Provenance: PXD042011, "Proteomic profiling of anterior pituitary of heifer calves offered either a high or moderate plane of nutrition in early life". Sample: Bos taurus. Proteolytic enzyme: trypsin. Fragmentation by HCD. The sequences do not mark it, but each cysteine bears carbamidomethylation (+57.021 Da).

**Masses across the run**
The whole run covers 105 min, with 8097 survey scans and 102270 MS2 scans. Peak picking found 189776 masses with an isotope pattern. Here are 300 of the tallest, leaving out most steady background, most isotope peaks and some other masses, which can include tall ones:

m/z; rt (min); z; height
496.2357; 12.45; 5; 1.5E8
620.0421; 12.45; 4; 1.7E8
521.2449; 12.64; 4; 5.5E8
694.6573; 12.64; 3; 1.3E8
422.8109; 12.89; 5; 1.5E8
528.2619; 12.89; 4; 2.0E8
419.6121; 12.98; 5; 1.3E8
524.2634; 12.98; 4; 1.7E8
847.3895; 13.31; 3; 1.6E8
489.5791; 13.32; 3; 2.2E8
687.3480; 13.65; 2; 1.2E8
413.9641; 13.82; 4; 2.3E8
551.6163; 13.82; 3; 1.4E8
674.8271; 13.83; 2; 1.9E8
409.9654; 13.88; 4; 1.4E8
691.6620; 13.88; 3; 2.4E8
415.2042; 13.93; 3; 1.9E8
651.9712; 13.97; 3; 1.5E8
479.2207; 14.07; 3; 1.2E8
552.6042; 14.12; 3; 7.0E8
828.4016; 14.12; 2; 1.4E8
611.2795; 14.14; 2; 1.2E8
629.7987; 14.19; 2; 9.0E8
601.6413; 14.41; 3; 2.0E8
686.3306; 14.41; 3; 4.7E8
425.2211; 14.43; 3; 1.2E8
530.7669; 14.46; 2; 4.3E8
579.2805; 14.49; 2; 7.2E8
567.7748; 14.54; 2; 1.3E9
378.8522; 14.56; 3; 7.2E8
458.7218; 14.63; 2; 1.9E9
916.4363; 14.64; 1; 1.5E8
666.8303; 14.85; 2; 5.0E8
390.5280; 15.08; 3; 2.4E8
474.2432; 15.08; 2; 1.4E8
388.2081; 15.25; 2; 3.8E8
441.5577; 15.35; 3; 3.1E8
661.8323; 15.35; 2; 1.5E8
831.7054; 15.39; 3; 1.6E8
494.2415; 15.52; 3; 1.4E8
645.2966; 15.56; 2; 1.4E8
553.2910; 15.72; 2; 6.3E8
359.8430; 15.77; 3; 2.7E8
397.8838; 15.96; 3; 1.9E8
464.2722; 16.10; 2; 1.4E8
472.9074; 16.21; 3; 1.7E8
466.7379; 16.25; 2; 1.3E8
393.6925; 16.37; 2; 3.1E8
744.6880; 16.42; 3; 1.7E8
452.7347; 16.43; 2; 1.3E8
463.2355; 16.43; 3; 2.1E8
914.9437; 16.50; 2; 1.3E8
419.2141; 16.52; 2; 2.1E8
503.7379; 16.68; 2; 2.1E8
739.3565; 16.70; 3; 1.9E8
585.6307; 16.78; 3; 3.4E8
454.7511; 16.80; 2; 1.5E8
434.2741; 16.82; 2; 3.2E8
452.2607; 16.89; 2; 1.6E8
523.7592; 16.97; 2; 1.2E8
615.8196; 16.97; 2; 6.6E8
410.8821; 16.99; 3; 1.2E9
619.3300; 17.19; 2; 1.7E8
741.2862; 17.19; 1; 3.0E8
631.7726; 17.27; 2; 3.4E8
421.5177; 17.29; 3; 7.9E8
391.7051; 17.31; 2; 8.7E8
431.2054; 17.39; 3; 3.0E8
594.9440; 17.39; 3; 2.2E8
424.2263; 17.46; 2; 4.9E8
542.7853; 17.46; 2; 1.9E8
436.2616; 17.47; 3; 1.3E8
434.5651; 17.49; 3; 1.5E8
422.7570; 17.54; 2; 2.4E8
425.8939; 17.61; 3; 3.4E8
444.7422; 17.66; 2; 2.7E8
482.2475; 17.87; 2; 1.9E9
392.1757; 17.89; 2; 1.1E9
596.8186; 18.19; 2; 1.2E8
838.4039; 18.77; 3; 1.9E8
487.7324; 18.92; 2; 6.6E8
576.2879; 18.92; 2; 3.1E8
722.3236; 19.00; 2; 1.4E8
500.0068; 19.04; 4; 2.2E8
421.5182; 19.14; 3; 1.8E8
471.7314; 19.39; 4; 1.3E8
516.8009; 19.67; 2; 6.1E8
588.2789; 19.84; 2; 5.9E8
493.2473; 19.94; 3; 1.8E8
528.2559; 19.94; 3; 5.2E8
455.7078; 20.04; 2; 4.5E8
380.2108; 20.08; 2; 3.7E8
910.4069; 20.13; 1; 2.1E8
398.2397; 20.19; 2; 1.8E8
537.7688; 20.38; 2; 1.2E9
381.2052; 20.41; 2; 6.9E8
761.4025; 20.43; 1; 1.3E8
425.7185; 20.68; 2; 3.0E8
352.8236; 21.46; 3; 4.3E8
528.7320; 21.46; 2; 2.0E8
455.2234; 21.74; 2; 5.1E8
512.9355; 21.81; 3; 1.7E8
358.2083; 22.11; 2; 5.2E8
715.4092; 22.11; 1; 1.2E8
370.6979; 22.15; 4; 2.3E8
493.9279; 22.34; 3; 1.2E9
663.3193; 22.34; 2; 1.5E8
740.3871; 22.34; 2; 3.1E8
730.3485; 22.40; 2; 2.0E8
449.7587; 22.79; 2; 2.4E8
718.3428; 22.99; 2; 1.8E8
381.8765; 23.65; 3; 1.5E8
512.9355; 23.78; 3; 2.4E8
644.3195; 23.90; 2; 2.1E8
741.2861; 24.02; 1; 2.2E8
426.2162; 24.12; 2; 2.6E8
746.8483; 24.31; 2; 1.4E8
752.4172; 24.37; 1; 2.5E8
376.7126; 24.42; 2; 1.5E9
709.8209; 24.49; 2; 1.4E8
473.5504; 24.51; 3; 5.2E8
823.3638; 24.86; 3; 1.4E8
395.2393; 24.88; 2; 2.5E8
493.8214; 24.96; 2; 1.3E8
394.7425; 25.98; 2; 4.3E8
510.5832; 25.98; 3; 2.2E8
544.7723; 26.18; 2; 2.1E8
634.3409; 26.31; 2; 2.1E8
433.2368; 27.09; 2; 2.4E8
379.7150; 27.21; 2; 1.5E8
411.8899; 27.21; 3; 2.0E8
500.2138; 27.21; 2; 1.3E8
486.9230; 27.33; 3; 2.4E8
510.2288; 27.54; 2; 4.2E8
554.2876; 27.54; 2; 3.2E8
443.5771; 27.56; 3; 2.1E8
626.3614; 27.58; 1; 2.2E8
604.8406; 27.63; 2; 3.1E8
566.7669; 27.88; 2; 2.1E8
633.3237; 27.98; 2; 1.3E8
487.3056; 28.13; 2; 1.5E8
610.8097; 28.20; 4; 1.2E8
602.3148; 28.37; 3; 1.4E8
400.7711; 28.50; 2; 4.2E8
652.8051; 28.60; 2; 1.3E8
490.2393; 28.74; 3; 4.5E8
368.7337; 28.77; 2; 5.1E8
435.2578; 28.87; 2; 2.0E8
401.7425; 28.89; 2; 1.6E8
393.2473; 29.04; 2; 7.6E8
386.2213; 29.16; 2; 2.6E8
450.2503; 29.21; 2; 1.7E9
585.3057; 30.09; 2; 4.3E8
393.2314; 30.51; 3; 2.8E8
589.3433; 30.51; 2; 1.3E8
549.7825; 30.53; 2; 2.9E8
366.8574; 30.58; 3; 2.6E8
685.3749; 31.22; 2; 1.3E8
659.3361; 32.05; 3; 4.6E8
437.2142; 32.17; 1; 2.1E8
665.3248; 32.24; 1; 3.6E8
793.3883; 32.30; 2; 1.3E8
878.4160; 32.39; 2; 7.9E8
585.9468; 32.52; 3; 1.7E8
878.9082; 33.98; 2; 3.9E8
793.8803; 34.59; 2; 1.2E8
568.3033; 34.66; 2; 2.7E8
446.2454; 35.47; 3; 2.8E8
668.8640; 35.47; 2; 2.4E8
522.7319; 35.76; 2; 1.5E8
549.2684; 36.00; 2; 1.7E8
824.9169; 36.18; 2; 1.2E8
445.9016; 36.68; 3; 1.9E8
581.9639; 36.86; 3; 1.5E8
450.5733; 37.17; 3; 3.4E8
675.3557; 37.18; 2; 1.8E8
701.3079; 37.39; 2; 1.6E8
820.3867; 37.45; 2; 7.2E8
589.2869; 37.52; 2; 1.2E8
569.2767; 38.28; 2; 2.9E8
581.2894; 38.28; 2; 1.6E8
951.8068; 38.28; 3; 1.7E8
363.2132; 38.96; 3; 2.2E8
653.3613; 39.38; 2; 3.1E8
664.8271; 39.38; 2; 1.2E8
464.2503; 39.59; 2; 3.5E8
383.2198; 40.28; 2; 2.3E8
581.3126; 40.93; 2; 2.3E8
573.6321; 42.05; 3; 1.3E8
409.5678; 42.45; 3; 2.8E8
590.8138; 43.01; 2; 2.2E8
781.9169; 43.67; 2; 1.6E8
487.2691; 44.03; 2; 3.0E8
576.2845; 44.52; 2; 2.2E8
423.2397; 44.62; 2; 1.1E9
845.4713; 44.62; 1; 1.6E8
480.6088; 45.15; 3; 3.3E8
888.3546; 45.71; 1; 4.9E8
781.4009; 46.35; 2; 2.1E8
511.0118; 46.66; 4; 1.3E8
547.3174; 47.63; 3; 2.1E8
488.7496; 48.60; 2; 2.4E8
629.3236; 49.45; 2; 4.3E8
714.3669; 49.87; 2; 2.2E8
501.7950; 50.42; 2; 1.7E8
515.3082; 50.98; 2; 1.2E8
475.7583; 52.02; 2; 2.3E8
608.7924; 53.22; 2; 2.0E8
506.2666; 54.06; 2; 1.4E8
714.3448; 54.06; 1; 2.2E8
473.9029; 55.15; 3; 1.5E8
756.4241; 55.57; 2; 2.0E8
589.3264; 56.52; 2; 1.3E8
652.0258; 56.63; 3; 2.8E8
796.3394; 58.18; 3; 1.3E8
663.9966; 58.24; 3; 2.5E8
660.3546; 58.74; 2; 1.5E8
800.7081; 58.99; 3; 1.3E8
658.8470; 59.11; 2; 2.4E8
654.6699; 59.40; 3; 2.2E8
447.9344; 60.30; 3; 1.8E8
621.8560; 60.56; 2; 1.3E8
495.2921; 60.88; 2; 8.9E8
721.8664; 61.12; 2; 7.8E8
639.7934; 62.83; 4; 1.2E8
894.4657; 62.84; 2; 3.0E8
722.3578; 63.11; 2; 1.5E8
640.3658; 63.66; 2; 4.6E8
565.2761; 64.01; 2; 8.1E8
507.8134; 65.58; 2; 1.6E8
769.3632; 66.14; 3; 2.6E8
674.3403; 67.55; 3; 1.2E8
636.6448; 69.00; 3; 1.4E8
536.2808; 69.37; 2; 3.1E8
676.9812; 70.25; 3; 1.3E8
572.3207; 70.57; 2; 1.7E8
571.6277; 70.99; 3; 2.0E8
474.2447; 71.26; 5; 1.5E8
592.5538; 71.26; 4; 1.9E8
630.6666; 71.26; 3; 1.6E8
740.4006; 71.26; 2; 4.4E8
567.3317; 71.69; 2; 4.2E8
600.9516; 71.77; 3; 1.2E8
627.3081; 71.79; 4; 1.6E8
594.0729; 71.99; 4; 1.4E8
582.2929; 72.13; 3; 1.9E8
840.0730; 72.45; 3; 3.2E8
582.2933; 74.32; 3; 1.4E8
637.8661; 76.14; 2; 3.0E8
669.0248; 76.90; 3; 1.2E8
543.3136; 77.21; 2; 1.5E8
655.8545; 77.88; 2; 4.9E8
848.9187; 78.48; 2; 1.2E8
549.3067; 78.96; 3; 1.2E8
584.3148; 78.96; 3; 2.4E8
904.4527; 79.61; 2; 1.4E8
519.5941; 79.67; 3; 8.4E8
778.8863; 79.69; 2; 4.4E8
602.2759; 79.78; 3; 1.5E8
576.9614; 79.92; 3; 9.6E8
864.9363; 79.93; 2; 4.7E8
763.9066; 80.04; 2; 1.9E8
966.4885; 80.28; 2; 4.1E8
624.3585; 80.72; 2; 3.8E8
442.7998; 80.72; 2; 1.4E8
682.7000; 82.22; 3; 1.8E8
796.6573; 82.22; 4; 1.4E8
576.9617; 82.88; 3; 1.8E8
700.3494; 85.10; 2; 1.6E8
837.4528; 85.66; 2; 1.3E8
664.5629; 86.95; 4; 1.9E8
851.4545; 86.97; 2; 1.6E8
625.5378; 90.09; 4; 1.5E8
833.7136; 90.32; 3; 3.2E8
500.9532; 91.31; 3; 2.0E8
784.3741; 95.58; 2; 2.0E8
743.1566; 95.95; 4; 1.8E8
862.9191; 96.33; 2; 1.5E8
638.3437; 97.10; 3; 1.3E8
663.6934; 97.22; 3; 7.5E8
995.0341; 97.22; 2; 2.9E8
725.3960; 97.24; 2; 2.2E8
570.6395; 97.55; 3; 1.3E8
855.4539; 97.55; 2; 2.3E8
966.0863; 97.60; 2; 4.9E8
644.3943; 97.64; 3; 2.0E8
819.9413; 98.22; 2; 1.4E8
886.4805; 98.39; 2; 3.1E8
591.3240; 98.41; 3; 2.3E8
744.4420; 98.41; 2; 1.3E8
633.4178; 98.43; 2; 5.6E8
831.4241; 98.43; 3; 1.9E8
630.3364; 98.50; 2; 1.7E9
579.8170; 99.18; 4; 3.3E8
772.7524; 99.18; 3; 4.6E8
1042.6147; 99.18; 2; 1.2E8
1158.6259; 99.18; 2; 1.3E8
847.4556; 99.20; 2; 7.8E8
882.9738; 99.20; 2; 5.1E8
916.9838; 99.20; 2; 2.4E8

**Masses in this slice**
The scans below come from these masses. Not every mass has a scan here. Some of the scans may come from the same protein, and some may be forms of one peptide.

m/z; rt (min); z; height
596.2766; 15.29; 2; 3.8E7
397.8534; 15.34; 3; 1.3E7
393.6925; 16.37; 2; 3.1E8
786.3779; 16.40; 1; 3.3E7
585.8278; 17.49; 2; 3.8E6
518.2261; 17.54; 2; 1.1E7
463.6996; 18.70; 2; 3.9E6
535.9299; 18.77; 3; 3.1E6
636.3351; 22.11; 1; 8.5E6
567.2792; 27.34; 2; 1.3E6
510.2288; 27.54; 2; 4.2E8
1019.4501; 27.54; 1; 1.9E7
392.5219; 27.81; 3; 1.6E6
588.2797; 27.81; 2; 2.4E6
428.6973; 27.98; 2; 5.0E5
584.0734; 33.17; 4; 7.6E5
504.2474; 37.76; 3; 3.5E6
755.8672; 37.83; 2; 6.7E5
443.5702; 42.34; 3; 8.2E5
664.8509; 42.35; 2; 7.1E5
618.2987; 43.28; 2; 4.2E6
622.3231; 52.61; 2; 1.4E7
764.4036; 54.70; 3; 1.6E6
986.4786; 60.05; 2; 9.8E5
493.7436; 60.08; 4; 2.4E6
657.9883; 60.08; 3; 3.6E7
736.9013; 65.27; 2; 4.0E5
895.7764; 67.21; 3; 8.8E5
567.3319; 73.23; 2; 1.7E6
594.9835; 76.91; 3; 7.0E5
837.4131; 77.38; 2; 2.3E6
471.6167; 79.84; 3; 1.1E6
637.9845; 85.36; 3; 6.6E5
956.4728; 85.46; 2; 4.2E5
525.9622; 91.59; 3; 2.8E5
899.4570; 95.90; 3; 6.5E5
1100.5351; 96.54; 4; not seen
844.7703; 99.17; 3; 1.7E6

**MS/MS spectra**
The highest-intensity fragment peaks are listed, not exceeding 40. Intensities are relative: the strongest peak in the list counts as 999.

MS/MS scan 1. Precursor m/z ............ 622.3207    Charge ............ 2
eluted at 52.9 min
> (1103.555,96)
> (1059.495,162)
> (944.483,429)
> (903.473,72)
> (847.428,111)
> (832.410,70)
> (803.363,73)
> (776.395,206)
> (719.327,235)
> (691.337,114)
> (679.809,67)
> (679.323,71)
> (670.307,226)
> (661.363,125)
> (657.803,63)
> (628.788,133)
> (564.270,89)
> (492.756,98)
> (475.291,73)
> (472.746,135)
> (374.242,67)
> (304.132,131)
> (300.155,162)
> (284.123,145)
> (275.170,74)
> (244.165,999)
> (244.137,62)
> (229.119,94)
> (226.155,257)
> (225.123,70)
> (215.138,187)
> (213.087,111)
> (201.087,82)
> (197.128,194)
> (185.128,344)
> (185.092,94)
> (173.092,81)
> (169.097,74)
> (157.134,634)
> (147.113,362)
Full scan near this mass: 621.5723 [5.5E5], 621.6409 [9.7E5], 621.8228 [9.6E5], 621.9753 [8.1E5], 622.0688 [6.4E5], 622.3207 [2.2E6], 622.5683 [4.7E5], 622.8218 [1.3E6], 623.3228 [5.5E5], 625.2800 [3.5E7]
Marked peaks:
147.113 y(1)
157.134 a(2)
169.097 internal-PA
185.092 internal-DP-CO
185.128 b(2)
213.087 internal-DP
229.119 internal-LD
275.170 y(2)
284.123 internal-DPA
300.155 b(3)
374.242 y(3)
472.746 y(8)(2+)
475.291 y(4)
661.363 y(5)
776.395 y(6)
847.428 y(7)
944.483 y(8)
1059.495 y(9)
Shortlist:
  ALDPADWTVQK (99%)
From: Primary amine oxidase, liver isozyme (Q29437)

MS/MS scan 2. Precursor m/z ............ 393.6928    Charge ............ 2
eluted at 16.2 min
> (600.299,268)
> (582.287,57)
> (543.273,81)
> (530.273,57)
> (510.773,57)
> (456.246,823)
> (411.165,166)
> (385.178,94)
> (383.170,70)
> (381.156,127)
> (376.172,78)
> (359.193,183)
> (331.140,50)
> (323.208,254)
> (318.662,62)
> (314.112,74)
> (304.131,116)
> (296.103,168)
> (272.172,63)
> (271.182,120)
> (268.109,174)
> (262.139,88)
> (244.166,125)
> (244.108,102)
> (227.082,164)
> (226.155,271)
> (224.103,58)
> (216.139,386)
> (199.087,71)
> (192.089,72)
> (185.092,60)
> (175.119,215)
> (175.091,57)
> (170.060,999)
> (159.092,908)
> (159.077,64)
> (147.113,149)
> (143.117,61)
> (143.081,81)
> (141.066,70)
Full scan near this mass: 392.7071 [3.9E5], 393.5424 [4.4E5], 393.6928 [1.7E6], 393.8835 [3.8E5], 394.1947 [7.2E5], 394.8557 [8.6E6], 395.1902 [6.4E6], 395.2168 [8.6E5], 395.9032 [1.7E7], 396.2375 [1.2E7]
Marked peaks:
159.092 imm(W)
244.108 b(2)
262.139 y(2)
318.662 b(6)-NH3(2+)
323.208 internal-PPK
331.140 b(3)
359.193 y(3)
385.178 parent-NH3(2+)
456.246 y(4)
543.273 y(5)
582.287 y(6)-H2O
600.299 y(6)
Shortlist:
  WGSPPKD (99%)
From: Pro-opiomelanocortin (POMC, P01190)

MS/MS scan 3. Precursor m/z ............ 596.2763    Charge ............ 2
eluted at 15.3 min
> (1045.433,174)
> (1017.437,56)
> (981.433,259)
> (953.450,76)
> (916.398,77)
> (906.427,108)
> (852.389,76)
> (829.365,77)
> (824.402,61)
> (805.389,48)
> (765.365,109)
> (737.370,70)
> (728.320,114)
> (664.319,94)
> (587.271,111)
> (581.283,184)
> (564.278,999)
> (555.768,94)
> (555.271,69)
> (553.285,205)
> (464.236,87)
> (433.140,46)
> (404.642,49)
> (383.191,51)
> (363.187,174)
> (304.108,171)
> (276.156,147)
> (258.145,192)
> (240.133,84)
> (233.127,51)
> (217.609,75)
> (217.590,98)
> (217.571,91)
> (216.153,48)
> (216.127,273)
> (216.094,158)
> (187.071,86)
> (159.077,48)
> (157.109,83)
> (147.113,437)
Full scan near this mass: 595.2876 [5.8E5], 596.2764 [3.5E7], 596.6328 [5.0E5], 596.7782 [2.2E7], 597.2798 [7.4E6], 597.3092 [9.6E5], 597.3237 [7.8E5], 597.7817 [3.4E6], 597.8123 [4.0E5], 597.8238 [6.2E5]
Marked peaks:
147.113 y(1)
258.145 y(2)-H2O
276.156 y(2)
363.187 y(3)
464.236 y(4)
553.285 a(5)
564.278 parent-CH4SO(2+)
581.283 b(5)
587.271 parent-H2O(2+)
664.319 b(6)-CH4SO
728.320 b(6)
765.365 b(7)-CH4SO
829.365 b(7)
916.398 b(8)
1017.437 y(9)-H2O
1045.433 b(9)
Shortlist:
  RYGGFM[Oxidation]TSEK (99%)
From: Pro-opiomelanocortin (POMC, P01190)

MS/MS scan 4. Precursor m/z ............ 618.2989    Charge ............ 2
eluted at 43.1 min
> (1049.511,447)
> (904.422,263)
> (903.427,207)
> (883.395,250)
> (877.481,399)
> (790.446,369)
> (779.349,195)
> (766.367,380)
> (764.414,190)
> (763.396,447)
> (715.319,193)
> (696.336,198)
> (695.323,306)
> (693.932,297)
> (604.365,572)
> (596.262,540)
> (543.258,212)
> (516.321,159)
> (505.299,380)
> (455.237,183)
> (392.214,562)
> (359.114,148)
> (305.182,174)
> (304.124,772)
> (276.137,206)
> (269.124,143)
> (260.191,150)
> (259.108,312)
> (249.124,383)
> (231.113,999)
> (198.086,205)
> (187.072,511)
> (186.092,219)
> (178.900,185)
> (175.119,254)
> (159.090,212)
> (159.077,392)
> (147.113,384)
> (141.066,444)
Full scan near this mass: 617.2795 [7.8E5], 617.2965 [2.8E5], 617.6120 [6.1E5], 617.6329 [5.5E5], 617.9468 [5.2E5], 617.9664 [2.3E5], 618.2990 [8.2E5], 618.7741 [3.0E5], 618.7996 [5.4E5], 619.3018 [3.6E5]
Marked peaks:
147.113 y(1)
159.077 a(2)
159.090 imm(W)
187.072 b(2)
305.182 y(3)
392.214 y(4)
505.299 y(5)
604.365 y(6)
790.446 y(7)
877.481 y(8)
Shortlist:
  ADGDSWVLSGTK (99%)
From: Short-chain specific acyl-CoA dehydrogenase, mitochondrial (ACADS, Q3ZBF6)

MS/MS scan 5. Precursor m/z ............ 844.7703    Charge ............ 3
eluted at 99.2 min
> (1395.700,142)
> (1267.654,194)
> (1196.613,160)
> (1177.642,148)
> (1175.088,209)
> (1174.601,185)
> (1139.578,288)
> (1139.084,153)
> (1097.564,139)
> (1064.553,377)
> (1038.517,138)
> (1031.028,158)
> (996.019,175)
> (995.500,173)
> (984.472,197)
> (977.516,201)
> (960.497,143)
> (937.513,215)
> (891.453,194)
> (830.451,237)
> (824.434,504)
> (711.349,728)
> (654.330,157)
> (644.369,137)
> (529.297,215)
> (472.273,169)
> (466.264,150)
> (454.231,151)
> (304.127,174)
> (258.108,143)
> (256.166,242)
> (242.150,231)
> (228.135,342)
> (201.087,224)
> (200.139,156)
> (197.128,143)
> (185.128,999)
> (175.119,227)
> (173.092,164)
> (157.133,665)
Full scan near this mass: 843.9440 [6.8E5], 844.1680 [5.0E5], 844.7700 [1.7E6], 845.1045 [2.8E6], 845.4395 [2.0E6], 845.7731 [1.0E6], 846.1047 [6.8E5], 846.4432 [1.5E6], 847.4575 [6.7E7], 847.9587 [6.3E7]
Marked peaks:
157.133 a(2)
173.092 internal-AT
185.128 b(2)
201.087 internal-EA
228.135 internal-LGG
242.150 internal-QI
256.166 b(3)
454.231 b(5)-H2O
466.264 y(4)
654.330 y(6)
711.349 y(7)
824.434 y(8)
937.513 y(9)
995.500 y(19)(2+)
1031.028 y(20)(2+)
1139.084 y(22)(2+)
1139.578 y(22)(2+)+i
1174.601 y(23)(2+)
1196.613 y(11)
1267.654 y(12)
1395.700 y(13)
Shortlist:
  LAASEAATAITHQAMQILGGMGYVK (99%)
From: Short-chain specific acyl-CoA dehydrogenase, mitochondrial (ACADS, Q3ZBF6)

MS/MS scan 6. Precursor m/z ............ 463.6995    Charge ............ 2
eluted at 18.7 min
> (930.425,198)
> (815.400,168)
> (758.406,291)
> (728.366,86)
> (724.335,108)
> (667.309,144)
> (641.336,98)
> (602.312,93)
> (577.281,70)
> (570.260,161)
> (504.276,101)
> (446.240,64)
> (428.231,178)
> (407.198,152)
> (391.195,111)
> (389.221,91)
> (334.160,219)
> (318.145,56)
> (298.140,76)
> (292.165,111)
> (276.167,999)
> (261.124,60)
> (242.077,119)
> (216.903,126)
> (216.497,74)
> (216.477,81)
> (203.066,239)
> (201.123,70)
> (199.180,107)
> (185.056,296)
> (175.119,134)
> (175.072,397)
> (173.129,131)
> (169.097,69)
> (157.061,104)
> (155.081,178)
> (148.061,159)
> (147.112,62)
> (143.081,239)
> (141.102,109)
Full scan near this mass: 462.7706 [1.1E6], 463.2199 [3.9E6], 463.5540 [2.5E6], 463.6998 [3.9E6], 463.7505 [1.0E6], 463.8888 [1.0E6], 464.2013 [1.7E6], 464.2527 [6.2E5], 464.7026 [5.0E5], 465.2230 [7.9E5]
Marked peaks:
148.061 y(1)
175.072 a(2)
185.056 b(2)-H2O
203.066 b(2)
242.077 b(3)-H2O
318.145 internal-GPY
334.160 y(5)(2+)
389.221 internal-PYK
407.198 y(3)
446.240 internal-GPYK
570.260 y(4)
667.309 y(5)
724.335 y(6)
Shortlist:
  DSGPYKME (99%)
From: Pro-opiomelanocortin (POMC, P01190)

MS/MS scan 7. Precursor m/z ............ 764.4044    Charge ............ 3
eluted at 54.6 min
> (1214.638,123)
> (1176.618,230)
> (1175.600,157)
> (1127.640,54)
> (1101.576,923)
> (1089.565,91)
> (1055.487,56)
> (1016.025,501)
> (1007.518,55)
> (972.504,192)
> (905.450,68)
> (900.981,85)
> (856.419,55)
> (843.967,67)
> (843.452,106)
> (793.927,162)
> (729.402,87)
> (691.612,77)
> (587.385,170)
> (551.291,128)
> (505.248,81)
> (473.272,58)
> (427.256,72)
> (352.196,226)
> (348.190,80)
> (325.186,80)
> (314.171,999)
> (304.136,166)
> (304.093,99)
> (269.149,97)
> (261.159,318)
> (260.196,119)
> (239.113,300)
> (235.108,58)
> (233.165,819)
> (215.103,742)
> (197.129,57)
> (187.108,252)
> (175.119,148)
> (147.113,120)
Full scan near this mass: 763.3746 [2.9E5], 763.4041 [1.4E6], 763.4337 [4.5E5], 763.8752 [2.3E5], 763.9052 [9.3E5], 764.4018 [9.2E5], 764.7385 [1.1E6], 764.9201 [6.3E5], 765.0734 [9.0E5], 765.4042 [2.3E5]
Marked peaks:
175.119 y(1)
233.165 a(2)
261.159 b(2)
348.190 b(3)
587.385 y(5)
729.402 y(13)(2+)
793.927 y(14)(2+)
843.452 y(15)(2+)
972.504 y(18)(2+)
1007.518 y(19)-NH3(2+)
1016.025 y(19)(2+)
1089.565 y(20)(2+)
1127.640 y(10)
Shortlist:
  IFSGSNVESSRPIQSDLVTVR (90%)
From: Platelet endothelial cell adhesion molecule (PECAM1, P51866)
Further peaks fit a co-eluting peptide: DVVLPVQTEETAVK [z=2] - y(1) 147.113, b(2) 215.103, b(3) 314.171, b(4) 427.256, y(8) 905.450, y(10) 1101.576

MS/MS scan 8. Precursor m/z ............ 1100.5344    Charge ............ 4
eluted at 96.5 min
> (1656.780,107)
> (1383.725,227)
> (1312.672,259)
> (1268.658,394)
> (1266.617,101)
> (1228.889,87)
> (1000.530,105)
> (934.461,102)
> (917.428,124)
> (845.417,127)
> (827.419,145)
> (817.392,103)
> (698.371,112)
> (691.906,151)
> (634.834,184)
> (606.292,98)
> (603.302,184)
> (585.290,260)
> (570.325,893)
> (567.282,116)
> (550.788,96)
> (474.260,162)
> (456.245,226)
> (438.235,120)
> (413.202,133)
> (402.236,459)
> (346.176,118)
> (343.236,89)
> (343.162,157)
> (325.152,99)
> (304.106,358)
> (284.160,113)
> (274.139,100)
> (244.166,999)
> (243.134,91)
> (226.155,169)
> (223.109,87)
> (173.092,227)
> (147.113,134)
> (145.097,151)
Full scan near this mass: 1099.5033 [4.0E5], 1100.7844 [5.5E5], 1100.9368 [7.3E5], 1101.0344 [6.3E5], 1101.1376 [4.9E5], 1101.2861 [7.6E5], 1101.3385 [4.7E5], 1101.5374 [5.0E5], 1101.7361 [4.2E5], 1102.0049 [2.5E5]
Marked peaks:
145.097 a(2)
147.113 y(1)
173.092 b(2)
226.155 y(2)-H2O
243.134 internal-LE
244.166 y(2)
274.139 b(3)
343.162 b(4)-H2O
343.236 y(3)
438.235 y(11)(3+)
456.245 b(5)-H2O
474.260 b(5)
585.290 b(6)-H2O
603.302 b(6)
698.371 b(7)-H2O
827.419 b(8)-H2O
845.417 b(8)
1312.672 y(11)
1383.725 y(12)
Shortlist:
  TATSLELEWDNSEAEVQEYKVEYSTLAGEQYHELLVPK (90%)
From: Tenascin-R (TNR, E1BKN2)

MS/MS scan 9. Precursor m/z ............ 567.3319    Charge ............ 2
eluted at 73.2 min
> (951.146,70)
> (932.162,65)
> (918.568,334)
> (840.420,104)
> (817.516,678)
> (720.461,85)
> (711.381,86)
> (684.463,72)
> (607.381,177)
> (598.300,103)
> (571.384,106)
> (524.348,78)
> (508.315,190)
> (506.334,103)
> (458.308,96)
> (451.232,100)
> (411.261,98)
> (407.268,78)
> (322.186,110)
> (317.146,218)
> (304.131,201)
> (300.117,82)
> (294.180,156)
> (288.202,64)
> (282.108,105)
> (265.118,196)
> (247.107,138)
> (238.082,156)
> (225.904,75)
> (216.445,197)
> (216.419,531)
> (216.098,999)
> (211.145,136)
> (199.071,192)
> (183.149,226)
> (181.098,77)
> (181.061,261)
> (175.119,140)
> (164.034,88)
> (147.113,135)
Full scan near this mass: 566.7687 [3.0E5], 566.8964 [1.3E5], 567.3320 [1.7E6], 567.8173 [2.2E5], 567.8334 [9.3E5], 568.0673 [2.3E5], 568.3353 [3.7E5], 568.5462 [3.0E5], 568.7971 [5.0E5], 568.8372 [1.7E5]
Marked peaks:
147.113 y(1)
183.149 internal-PL-CO
199.071 b(2)-NH3
211.145 internal-PL
216.098 b(2)
294.180 y(2)
300.117 b(3)-NH3
317.146 b(3)
407.268 y(3)
411.261 internal-TPLV
508.315 y(4)
524.348 internal-PLVTL
607.381 y(5)
720.461 y(6)
817.516 y(7)
918.568 y(8)
Shortlist:
  SQTPLVTLFK (99%)
From: Pro-opiomelanocortin (POMC, P01190)

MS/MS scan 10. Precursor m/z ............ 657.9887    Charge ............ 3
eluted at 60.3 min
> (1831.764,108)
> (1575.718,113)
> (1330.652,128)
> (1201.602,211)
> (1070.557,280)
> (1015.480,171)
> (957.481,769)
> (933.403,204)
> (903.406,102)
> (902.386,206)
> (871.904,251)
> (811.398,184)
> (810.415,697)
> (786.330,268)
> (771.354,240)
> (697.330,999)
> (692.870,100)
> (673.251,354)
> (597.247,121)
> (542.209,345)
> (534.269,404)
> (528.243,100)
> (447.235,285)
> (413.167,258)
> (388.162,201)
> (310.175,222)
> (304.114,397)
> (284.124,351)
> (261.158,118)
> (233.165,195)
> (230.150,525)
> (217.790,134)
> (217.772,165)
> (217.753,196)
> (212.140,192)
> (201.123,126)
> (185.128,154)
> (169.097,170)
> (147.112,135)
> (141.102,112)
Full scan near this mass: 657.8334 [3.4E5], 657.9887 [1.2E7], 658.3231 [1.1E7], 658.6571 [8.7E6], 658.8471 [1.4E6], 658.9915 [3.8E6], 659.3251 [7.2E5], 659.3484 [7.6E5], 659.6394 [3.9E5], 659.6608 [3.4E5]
Marked peaks:
141.102 internal-PA-CO
147.112 y(1)
169.097 internal-PA
212.140 b(2)-H2O
230.150 b(2)
233.165 internal-LF-CO
261.158 internal-LF
284.124 internal-PAD
310.175 y(2)
388.162 internal-YSH
413.167 internal-PADE
447.235 y(3)
534.269 y(4)
542.209 internal-PADEE
673.251 internal-PADEEM
697.330 y(5)
771.354 b(7)
810.415 y(6)
871.904 y(14)(2+)
902.386 b(8)
957.481 y(7)
1015.480 b(9)
1070.557 y(8)
1201.602 y(9)
1330.652 y(10)
Shortlist:
  TKPADEEMLFIYSHYK (99%)
From: Acyl-CoA-binding protein (DBI, P07107)

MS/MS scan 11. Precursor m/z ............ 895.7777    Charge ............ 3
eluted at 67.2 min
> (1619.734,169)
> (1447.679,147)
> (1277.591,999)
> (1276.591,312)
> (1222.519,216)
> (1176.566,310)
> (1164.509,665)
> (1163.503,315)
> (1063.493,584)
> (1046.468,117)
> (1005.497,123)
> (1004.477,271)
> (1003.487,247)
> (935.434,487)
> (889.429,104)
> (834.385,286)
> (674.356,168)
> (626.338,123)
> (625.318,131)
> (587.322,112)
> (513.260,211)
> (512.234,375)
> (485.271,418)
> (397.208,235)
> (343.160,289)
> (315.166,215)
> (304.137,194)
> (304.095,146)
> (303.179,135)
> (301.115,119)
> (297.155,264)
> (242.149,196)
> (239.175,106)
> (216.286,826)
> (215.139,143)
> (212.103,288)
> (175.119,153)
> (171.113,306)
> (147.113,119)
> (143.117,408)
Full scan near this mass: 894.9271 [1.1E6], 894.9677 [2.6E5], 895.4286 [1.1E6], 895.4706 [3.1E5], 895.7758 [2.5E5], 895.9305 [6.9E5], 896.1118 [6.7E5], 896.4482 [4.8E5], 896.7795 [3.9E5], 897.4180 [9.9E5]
Marked peaks:
175.119 y(1)
212.103 b(2)
297.155 internal-NSI-H2O
303.179 y(2)
315.166 internal-NSI
587.322 y(5)
674.356 y(6)
834.385 y(7)
935.434 y(8)
1046.468 y(9)-NH3
1063.493 y(9)
1176.566 y(10)
Shortlist:
  NPGGSGPPLRDFNSIIQTCSGNIQR (90%)
From: Syntaxin-12 (STX12, A7MAZ2)
Further peaks fit a co-eluting peptide: AVGDGILCNTYIDSYK [z=2] - y(1) 147.113, b(2) 171.113, b(4) 343.160, y(3) 397.208, y(4) 512.234, y(5) 625.318, y(7) 889.429, y(9) 1163.503, y(10) 1276.591

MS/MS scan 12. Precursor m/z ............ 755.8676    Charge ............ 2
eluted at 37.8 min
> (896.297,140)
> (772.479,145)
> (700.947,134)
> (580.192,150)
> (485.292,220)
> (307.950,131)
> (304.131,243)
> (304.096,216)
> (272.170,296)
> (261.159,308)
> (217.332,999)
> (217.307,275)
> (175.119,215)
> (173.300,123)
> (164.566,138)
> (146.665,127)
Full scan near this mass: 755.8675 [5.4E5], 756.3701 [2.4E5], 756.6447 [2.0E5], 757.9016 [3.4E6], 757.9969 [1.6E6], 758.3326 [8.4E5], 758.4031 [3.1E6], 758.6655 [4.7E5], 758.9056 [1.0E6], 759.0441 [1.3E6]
Marked peaks:
175.119 y(1)
261.159 b(2)
272.170 y(2)
485.292 y(4)
Shortlist:
  FLEETFGSDGRPR (90%)
From: Lysosomal alpha-mannosidase (MAN2B1, Q29451)

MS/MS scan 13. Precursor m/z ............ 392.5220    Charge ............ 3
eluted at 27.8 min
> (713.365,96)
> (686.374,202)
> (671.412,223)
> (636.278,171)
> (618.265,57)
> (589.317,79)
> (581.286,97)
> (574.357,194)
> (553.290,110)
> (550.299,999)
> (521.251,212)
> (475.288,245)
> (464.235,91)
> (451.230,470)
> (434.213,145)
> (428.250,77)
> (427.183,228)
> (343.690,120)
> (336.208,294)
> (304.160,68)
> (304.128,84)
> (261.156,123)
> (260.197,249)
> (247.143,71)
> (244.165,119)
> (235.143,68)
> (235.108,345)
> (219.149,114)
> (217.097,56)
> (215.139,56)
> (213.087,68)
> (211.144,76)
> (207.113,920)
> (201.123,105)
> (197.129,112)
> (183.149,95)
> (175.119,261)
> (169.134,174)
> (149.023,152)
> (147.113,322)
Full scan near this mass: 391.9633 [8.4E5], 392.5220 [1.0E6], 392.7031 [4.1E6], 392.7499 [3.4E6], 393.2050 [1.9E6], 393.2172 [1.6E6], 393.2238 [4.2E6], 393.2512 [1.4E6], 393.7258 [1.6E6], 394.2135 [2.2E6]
Compared with scan 3, this peptide measures about 15.99 Da lighter. Recurring here: scan 3's b(5), y(1) and y(4).
Marked peaks:
147.113 y(1)
434.213 b(4)
464.235 y(4)
553.290 a(5)
581.286 b(5)
Shortlist:
  RYGGFMTSEK (90%)
From: Pro-opiomelanocortin (POMC, P01190)

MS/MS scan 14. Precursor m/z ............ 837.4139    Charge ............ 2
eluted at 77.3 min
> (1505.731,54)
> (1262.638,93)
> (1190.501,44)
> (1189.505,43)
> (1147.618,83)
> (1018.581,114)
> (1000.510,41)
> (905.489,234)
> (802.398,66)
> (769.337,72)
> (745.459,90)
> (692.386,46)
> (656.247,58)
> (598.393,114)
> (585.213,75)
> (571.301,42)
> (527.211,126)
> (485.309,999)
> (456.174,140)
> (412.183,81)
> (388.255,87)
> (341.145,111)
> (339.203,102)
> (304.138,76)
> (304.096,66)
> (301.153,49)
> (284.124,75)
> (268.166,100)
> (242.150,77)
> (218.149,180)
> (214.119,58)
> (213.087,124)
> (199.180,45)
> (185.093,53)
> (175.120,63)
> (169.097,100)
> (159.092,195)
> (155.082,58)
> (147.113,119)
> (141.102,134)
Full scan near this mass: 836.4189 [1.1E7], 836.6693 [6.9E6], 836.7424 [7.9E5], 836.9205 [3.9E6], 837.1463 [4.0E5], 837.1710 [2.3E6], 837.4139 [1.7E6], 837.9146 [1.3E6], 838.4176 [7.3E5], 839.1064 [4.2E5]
Marked peaks:
147.113 y(1)
527.211 b(4)
656.247 b(5)
769.337 b(6)
905.489 y(8)
1018.581 y(9)
1147.618 y(10)
Shortlist:
  FYSEELSALQKACK (90%)
From: EF-hand calcium binding domain 13 (A0AAA9T2M4)

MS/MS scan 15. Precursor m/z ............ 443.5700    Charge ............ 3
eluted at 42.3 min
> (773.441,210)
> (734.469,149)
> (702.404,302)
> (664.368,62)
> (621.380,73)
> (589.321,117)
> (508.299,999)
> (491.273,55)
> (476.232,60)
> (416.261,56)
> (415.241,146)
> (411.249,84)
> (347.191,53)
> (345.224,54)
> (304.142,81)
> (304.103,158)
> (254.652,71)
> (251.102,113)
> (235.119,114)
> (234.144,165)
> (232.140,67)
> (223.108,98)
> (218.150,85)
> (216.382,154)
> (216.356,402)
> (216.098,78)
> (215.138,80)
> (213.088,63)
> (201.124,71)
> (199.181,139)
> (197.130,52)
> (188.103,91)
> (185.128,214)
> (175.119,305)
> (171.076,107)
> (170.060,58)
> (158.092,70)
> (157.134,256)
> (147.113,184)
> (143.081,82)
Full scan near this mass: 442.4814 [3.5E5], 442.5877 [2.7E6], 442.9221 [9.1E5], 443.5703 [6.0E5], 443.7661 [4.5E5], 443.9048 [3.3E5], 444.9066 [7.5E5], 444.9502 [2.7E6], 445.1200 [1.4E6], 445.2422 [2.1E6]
Marked peaks:
158.092 y(1)-NH3
175.119 y(1)
188.103 a(2)
216.098 b(2)
254.652 y(4)(2+)
411.249 y(3)
491.273 y(4)-NH3
508.299 y(4)
621.380 y(5)
734.469 y(6)
Shortlist:
  NTESYLIPHVR (99%)
From: Platelet endothelial cell adhesion molecule (PECAM1, P51866)

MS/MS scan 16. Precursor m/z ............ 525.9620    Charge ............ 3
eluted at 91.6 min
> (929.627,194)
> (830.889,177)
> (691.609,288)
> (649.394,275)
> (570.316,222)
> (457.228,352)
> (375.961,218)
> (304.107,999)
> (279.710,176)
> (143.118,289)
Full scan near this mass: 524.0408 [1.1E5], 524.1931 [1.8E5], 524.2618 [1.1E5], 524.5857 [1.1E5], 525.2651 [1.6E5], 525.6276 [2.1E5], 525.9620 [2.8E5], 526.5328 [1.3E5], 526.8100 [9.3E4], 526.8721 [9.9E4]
Marked peaks:
457.228 b(3)
570.316 b(4)
649.394 y(5)
Shortlist:
  RWNLQEVFLELK picked at isotope +1 (85%)
From: Cytochrome c oxidase assembly factor 1 (COA1, A0AAA9SDW3)

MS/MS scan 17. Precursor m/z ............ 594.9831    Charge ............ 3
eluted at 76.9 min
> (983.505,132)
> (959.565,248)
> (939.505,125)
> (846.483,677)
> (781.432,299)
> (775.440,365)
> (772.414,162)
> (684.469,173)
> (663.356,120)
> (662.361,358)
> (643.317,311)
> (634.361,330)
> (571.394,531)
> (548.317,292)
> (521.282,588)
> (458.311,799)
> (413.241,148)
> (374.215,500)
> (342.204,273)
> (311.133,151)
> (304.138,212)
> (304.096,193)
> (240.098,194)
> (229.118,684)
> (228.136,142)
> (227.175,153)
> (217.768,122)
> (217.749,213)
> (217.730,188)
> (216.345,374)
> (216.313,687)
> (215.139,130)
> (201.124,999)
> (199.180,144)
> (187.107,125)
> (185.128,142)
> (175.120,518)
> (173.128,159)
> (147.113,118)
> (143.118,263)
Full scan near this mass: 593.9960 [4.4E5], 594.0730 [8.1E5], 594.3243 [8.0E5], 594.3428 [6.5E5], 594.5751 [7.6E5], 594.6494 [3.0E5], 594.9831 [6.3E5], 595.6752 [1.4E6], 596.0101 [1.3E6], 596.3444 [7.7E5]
Marked peaks:
175.120 y(1)
374.215 y(4)
521.282 y(5)
634.361 y(6)
643.317 b(6)
781.432 y(7)
939.505 y(9)
983.505 b(10)-H2O
Shortlist:
  LHATGYISSAFLFGAAR picked at isotope +1 (90%)
From: Primary amine oxidase, liver isozyme (Q29437)

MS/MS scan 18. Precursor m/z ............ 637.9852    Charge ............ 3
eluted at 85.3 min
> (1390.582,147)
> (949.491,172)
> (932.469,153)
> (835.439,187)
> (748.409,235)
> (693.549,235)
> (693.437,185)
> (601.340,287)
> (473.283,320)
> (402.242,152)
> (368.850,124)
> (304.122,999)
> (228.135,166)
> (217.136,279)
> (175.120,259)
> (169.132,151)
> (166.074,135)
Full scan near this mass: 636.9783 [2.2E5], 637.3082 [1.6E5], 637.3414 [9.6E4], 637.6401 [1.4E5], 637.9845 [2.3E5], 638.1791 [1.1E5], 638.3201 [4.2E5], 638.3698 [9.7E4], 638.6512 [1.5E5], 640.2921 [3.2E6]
Marked peaks:
175.120 y(1)
217.136 a(2)
228.135 internal-LN
402.242 y(3)
473.283 y(4)
601.340 y(5)
748.409 y(6)
835.439 y(7)
932.469 y(8)-NH3
949.491 y(8)
Shortlist:
  LMNDFSAALNSFQAVQR (90%)
From: Syntaxin-12 (STX12, A7MAZ2)

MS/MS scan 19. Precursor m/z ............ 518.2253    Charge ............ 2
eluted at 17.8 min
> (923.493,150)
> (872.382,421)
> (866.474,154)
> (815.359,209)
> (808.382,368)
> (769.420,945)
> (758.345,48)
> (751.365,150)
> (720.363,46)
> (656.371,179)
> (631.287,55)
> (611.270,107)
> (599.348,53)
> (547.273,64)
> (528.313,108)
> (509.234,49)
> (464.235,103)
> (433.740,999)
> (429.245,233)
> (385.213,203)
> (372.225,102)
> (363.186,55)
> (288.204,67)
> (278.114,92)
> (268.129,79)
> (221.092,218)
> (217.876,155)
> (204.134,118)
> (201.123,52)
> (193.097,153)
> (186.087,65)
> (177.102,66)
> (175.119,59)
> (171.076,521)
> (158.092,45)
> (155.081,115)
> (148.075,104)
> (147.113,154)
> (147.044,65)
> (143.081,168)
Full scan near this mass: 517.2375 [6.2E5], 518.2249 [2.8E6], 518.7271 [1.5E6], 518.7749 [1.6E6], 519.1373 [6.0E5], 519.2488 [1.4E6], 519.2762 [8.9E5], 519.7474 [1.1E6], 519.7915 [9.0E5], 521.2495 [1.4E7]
Against scan 3, the neutral mass is about 156.10 Da lighter. The peaks in common include that scan's y(1), y(3) and y(4).
Marked peaks:
147.113 y(1)
193.097 a(2)
221.092 b(2)
278.114 b(3)
363.186 y(3)
464.235 y(4)
547.273 y(5)-CH4SO
611.270 y(5)
751.365 y(7)-CH4SO
758.345 y(6)
808.382 y(8)-CH4SO
815.359 y(7)
872.382 y(8)
Shortlist:
  YGGFM[Oxidation]TSEK (99%)
From: Pro-opiomelanocortin (POMC, P01190)

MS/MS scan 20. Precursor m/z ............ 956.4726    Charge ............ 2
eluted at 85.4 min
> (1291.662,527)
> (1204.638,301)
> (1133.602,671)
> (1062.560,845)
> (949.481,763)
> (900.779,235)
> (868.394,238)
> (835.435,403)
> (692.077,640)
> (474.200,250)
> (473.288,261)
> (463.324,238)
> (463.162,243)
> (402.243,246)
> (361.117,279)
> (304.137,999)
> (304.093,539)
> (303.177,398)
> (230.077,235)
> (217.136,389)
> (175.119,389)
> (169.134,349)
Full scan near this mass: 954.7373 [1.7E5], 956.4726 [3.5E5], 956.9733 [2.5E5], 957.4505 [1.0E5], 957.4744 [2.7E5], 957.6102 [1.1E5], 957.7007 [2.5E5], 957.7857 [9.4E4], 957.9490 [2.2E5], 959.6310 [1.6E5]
Same neutral mass as scan 18, at another charge and at about the same time. The peaks in common include that scan's y(1), y(3), y(4), y(7) and y(8).
Marked peaks:
175.119 y(1)
217.136 a(2)
230.077 internal-ND
303.177 y(2)
361.117 internal-MND
402.243 y(3)
473.288 y(4)
474.200 b(4)
835.435 y(7)
949.481 y(8)
1062.560 y(9)
1133.602 y(10)
1204.638 y(11)
1291.662 y(12)
Shortlist:
  LMNDFSAALNSFQAVQR (99%)
From: Syntaxin-12 (STX12, A7MAZ2)

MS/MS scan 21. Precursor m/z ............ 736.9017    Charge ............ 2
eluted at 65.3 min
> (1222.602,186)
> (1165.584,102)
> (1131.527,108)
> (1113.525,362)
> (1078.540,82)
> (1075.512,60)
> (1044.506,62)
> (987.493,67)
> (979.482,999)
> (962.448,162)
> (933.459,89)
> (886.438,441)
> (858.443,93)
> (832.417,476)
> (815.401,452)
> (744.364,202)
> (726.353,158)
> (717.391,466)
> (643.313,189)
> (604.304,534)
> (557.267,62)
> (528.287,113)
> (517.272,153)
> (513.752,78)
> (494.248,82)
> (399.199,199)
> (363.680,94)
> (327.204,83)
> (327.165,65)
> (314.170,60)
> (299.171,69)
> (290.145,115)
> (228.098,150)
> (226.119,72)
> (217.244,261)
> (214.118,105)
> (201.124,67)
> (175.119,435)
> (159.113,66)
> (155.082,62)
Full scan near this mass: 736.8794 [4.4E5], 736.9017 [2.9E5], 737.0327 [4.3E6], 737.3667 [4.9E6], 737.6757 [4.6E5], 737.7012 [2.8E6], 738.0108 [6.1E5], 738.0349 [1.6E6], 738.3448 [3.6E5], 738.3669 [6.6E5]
Marked peaks:
175.119 y(1)
314.170 b(3)
744.364 y(7)-NH3
933.459 y(9)
Shortlist:
  VVDLLATDADVVSR (55%)
From: Adenylosuccinate synthetase isozyme 1 (ADSS1, A5PJR4), if the peptide is right
Further peaks fit a co-eluting peptide: RGTGGVDTAATGSVFDISNLDR [z=3] - y(2) 290.145, y(4) 517.272, b(6) 528.287, y(5) 604.304, b(7) 643.313, y(6) 717.391, b(9) 815.401, y(7) 832.417, b(10) 886.438, y(8) 979.482, b(12) 1044.506, y(10) 1165.584, y(11) 1222.602

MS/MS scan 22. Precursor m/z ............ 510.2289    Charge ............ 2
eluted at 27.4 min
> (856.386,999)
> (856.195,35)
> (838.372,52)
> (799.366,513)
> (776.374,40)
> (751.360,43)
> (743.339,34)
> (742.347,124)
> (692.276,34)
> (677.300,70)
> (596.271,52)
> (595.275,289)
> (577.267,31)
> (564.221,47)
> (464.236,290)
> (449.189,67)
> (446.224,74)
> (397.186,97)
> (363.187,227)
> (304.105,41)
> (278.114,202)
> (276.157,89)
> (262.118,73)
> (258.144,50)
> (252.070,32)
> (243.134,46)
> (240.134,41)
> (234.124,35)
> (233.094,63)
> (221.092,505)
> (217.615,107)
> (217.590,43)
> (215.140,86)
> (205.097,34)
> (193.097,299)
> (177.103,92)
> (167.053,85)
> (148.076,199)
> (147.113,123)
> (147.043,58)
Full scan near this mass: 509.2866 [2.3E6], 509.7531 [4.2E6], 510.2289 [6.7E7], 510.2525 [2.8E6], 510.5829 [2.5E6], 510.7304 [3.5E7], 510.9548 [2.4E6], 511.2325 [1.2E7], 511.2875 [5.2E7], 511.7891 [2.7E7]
Compared with scan 19, this peptide measures about 15.99 Da lighter. Recurring here: that scan's b(2), b(3), y(1), y(3) and y(4). Shifted by that mass: that scan's y(5) to 595.275, y(6) to 742.347, y(7) to 799.366, y(8) to 856.386.
Marked peaks:
147.113 y(1)
177.103 internal-GF-CO
193.097 a(2)
205.097 internal-GF
221.092 b(2)
233.094 internal-MT
258.144 y(2)-H2O
262.118 internal-GGF
276.157 y(2)
278.114 b(3)
363.187 y(3)
446.224 y(4)-H2O
464.236 y(4)
577.267 y(5)-H2O
595.275 y(5)
742.347 y(6)
799.366 y(7)
838.372 y(8)-H2O
856.386 y(8)
Shortlist:
  YGGFMTSEK (99%)
From: Pro-opiomelanocortin (POMC, P01190)

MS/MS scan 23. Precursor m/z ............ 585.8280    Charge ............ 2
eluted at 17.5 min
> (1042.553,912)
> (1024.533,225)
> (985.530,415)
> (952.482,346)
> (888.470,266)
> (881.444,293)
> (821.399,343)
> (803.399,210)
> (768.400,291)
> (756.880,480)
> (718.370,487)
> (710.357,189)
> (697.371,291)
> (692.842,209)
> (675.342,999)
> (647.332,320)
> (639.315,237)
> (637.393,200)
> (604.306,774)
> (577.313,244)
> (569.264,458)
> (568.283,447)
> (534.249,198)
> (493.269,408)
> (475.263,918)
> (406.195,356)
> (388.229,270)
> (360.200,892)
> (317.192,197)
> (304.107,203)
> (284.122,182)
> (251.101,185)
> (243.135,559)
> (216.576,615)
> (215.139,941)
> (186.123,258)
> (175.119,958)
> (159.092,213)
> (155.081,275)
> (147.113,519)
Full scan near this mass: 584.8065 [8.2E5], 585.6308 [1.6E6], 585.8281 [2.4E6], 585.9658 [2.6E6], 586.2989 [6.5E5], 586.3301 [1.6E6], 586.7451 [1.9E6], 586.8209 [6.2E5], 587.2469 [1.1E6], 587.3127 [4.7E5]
Marked peaks:
147.113 y(1)
186.123 b(2)
406.195 y(4)
493.269 y(10)(2+)
534.249 y(5)
577.313 parent-NH3(2+)
637.393 b(7)
647.332 y(6)
718.370 y(7)
888.470 y(9)
985.530 y(10)
1024.533 b(11)
1042.553 y(11)
Shortlist:
  KGPGLAIQSGDK (99%)
From: RNA-binding protein 14 (RBM14, Q5EA36)
Further peaks fit a co-eluting peptide: LEQARGPEAQAESAAAR [z=3] - y(1) 175.119, b(2) 243.135, y(3) 317.192, y(4) 388.229, y(5) 475.263, y(6) 604.306, y(7) 675.342, y(8) 803.399, b(8) 881.444, b(9) 952.482

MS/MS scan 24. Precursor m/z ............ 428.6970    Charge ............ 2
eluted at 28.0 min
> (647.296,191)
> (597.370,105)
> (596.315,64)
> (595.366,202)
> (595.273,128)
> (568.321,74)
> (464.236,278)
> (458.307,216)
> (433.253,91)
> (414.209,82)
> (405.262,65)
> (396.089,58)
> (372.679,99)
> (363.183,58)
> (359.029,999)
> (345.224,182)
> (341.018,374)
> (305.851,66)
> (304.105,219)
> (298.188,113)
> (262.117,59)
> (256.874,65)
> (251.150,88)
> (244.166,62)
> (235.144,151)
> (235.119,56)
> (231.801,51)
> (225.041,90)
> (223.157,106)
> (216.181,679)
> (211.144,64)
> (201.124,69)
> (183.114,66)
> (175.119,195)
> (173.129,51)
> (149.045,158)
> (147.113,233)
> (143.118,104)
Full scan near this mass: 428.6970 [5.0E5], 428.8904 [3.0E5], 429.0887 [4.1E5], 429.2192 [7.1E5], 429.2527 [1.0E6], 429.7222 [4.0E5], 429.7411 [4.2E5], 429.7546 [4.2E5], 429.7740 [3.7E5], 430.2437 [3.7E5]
Compared with scan 22, this peptide measures about 163.06 Da lighter. Recurring here: that scan's y(1), y(3), y(4) and y(5).
Marked peaks:
147.113 y(1)
262.117 b(3)
363.183 y(3)
464.236 y(4)
595.273 y(5)
Shortlist:
  GGFMTSEK (70%)
From: Pro-opiomelanocortin (POMC, P01190), if the peptide is right

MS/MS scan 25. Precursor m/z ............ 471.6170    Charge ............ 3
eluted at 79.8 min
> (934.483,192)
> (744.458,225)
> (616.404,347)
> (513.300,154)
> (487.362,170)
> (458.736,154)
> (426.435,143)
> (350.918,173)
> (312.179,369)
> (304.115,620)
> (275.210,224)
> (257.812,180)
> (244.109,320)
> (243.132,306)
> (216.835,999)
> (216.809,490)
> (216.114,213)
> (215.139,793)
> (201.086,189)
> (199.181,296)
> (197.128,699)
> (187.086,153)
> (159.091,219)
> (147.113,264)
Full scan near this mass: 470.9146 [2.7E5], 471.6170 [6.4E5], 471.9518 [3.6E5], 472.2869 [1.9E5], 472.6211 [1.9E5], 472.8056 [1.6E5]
Marked peaks:
147.113 y(1)
215.139 a(2)
243.132 b(2)
275.210 y(2)
487.362 y(4)
616.404 y(5)
744.458 y(6)
Shortlist:
  ELIEALQEVLKK (99%)
From: Cocaine- and amphetamine-regulated transcript protein (CARTPT, Q68RJ9)

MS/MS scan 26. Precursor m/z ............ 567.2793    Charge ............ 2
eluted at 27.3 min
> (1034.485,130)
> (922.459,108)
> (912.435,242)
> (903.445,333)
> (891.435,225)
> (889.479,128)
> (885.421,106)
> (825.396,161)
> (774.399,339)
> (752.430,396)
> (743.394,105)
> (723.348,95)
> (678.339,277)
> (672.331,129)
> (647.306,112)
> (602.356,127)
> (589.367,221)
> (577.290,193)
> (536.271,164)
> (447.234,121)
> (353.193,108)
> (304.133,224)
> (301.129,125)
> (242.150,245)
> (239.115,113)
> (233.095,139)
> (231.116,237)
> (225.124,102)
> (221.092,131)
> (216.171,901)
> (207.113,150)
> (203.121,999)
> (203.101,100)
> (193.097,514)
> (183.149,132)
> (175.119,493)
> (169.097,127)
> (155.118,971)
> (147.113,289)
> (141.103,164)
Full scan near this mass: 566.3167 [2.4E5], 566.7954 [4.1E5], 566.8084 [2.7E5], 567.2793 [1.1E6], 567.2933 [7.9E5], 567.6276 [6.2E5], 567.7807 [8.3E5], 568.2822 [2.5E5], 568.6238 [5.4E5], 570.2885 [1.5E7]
Marked peaks:
147.113 y(1)
203.121 a(2)
231.116 b(2)
602.356 y(5)
774.399 y(7)
903.445 y(8)
1034.485 y(9)
Shortlist:
  VMEGDDLQVK (99%)
From: Platelet endothelial cell adhesion molecule (PECAM1, P51866)

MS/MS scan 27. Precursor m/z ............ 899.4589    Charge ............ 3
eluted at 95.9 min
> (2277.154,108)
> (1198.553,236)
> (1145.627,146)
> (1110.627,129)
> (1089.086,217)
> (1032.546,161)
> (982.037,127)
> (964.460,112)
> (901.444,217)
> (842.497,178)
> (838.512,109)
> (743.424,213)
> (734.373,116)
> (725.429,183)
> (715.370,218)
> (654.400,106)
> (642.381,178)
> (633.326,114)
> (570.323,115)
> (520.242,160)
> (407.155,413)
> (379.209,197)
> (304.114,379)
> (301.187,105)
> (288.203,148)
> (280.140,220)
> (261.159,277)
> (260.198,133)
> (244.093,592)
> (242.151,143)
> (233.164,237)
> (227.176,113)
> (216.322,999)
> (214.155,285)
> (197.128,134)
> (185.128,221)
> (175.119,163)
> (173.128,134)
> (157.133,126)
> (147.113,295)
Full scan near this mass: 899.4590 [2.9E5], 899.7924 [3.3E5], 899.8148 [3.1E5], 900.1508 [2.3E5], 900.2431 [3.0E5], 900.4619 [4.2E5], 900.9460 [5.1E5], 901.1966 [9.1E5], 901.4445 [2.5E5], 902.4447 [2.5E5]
Marked peaks:
147.113 y(1)
214.155 a(2)
242.151 b(2)
260.198 y(2)
301.187 a(3)
654.400 y(6)
725.429 y(7)
838.512 y(8)
1110.627 y(11)
Shortlist:
  QLSEGWRPCEVLMSNALAHLSGLK (90%)
From: Lysosomal alpha-mannosidase (MAN2B1, Q29451)

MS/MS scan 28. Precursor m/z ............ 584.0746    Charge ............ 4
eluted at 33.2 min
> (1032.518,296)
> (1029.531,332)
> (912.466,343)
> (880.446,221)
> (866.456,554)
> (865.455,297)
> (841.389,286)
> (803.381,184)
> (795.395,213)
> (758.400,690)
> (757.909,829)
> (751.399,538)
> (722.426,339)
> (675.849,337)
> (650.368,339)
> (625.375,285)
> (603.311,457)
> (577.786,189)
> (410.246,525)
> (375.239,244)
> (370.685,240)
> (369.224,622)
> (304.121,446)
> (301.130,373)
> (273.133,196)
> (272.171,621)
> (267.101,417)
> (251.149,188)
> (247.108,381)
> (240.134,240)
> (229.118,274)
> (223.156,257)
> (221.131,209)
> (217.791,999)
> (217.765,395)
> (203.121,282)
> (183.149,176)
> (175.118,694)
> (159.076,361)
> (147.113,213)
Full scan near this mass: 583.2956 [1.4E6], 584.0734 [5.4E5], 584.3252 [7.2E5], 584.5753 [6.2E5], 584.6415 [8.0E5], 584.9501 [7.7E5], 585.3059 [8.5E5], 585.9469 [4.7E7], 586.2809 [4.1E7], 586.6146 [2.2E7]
Marked peaks:
175.118 y(1)
272.171 y(2)
369.224 y(3)
410.246 y(7)(2+)
625.375 y(5)
722.426 y(6)
757.909 b(13)(2+)
Shortlist:
  RIIASLADRPYEEPPQKPPR (90%)
From: Ankyrin repeat and SAM domain-containing protein 1A (ANKS1A, A0A3Q1MSQ6)

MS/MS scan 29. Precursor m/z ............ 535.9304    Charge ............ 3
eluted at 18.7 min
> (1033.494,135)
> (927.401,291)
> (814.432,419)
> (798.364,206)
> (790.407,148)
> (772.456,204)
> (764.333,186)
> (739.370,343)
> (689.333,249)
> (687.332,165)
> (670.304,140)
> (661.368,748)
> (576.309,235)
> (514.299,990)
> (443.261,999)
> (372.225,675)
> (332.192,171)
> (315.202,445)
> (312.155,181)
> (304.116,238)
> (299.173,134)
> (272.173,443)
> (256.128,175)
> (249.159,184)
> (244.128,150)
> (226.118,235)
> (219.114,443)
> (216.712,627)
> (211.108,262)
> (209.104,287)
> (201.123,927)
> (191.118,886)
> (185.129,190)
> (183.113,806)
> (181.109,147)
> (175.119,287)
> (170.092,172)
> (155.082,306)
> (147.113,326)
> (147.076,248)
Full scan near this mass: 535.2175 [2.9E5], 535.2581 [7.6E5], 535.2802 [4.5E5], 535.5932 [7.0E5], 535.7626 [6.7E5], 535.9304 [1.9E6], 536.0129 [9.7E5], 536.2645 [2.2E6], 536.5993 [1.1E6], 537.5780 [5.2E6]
Marked peaks:
147.113 y(1)
155.082 internal-GP
191.118 internal-FA-CO
201.123 a(2)
211.108 b(2)-H2O
219.114 internal-FA
226.118 internal-AGP
244.128 internal-DK
312.155 b(3)-H2O
315.202 y(3)
372.225 y(4)
443.261 y(5)
514.299 y(6)
661.368 y(7)
670.304 b(6)-H2O
689.333 y(13)(2+)
790.407 y(8)
798.364 b(7)-H2O
927.401 b(8)-H2O
1033.494 y(10)
Shortlist:
  EVTDKDQEFAAGPAK (99%)
From: Protein 4.1 (EPB41L3, A0AAA9SIM5)

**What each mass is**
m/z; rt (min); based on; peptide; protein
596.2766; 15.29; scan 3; RYGGFM[Oxidation]TSEK; POMC
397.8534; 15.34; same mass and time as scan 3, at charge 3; RYGGFM[Oxidation]TSEK; POMC
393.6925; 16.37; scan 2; WGSPPKD; POMC
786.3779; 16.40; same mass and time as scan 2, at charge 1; WGSPPKD; POMC
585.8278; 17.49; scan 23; KGPGLAIQSGDK; RBM14
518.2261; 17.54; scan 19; YGGFM[Oxidation]TSEK; POMC
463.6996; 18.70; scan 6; DSGPYKME; POMC
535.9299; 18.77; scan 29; EVTDKDQEFAAGPAK; EPB41L3
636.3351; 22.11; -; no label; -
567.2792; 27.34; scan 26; VMEGDDLQVK; PECAM1
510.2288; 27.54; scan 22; YGGFMTSEK; POMC
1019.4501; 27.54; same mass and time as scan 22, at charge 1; YGGFMTSEK; POMC
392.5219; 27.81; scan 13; RYGGFMTSEK; POMC
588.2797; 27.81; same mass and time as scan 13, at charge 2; RYGGFMTSEK; POMC
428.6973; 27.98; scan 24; GGFMTSEK (uncertain); POMC, if the peptide is right
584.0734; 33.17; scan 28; RIIASLADRPYEEPPQKPPR; ANKS1A
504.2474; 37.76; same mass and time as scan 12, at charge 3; FLEETFGSDGRPR; MAN2B1
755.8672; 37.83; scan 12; FLEETFGSDGRPR; MAN2B1
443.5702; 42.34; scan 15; NTESYLIPHVR; PECAM1
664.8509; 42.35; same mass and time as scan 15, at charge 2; NTESYLIPHVR; PECAM1
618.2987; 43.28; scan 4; ADGDSWVLSGTK; ACADS
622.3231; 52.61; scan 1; ALDPADWTVQK; Primary amine oxidase, liver isozyme (Q29437)
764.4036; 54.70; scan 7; IFSGSNVESSRPIQSDLVTVR; PECAM1
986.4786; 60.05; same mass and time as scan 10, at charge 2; TKPADEEMLFIYSHYK; DBI
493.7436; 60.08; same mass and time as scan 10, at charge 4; TKPADEEMLFIYSHYK; DBI
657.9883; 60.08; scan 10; TKPADEEMLFIYSHYK; DBI
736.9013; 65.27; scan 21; VVDLLATDADVVSR (uncertain); ADSS1, if the peptide is right
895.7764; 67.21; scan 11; NPGGSGPPLRDFNSIIQTCSGNIQR; STX12
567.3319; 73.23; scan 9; SQTPLVTLFK; POMC
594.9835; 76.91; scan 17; LHATGYISSAFLFGAAR picked at isotope +1; Primary amine oxidase, liver isozyme (Q29437)
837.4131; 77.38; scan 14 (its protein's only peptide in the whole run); FYSEELSALQKACK; EF-hand calcium binding domain 13 (A0AAA9T2M4) (rests on one peptide)
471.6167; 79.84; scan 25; ELIEALQEVLKK; CARTPT
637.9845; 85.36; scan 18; LMNDFSAALNSFQAVQR; STX12
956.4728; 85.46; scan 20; LMNDFSAALNSFQAVQR; STX12
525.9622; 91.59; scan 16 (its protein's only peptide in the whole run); RWNLQEVFLELK picked at isotope +1; COA1 (rests on one peptide)
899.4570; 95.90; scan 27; QLSEGWRPCEVLMSNALAHLSGLK; MAN2B1
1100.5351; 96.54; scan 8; TATSLELEWDNSEAEVQEYKVEYSTLAGEQYHELLVPK; TNR
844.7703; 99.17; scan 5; LAASEAATAITHQAMQILGGMGYVK; ACADS

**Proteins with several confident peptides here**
- Scans 1 and 17: 2 peptides of Primary amine oxidase, liver isozyme (Q29437). These scans cover residues 252-262 and 488-504 of its 762 residues.
- Scans 2, 3, 6, 9, 13, 19 and 22: 5 peptides of Pro-opiomelanocortin (POMC, P01190). These scans cover residues 215-222, 226-232 and 234-253 of its 265 residues. Scan 24 may belong here too.
- Scans 4 and 5: 2 peptides of Short-chain specific acyl-CoA dehydrogenase, mitochondrial (ACADS, Q3ZBF6). These scans cover residues 172-183 and 350-374 of its 412 residues.
- Scans 7, 15 and 26: 3 peptides of Platelet endothelial cell adhesion molecule (PECAM1, P51866). These scans cover residues 90-100, 210-230 and 246-255 of its 739 residues.
- Scans 11, 18 and 20: 2 peptides of Syntaxin-12 (STX12, A7MAZ2). These scans cover residues 11-35 and 106-122 of its 274 residues.
- Scans 12 and 27: 2 peptides of Lysosomal alpha-mannosidase (MAN2B1, Q29451). These scans cover residues 179-191 and 466-489 of its 999 residues.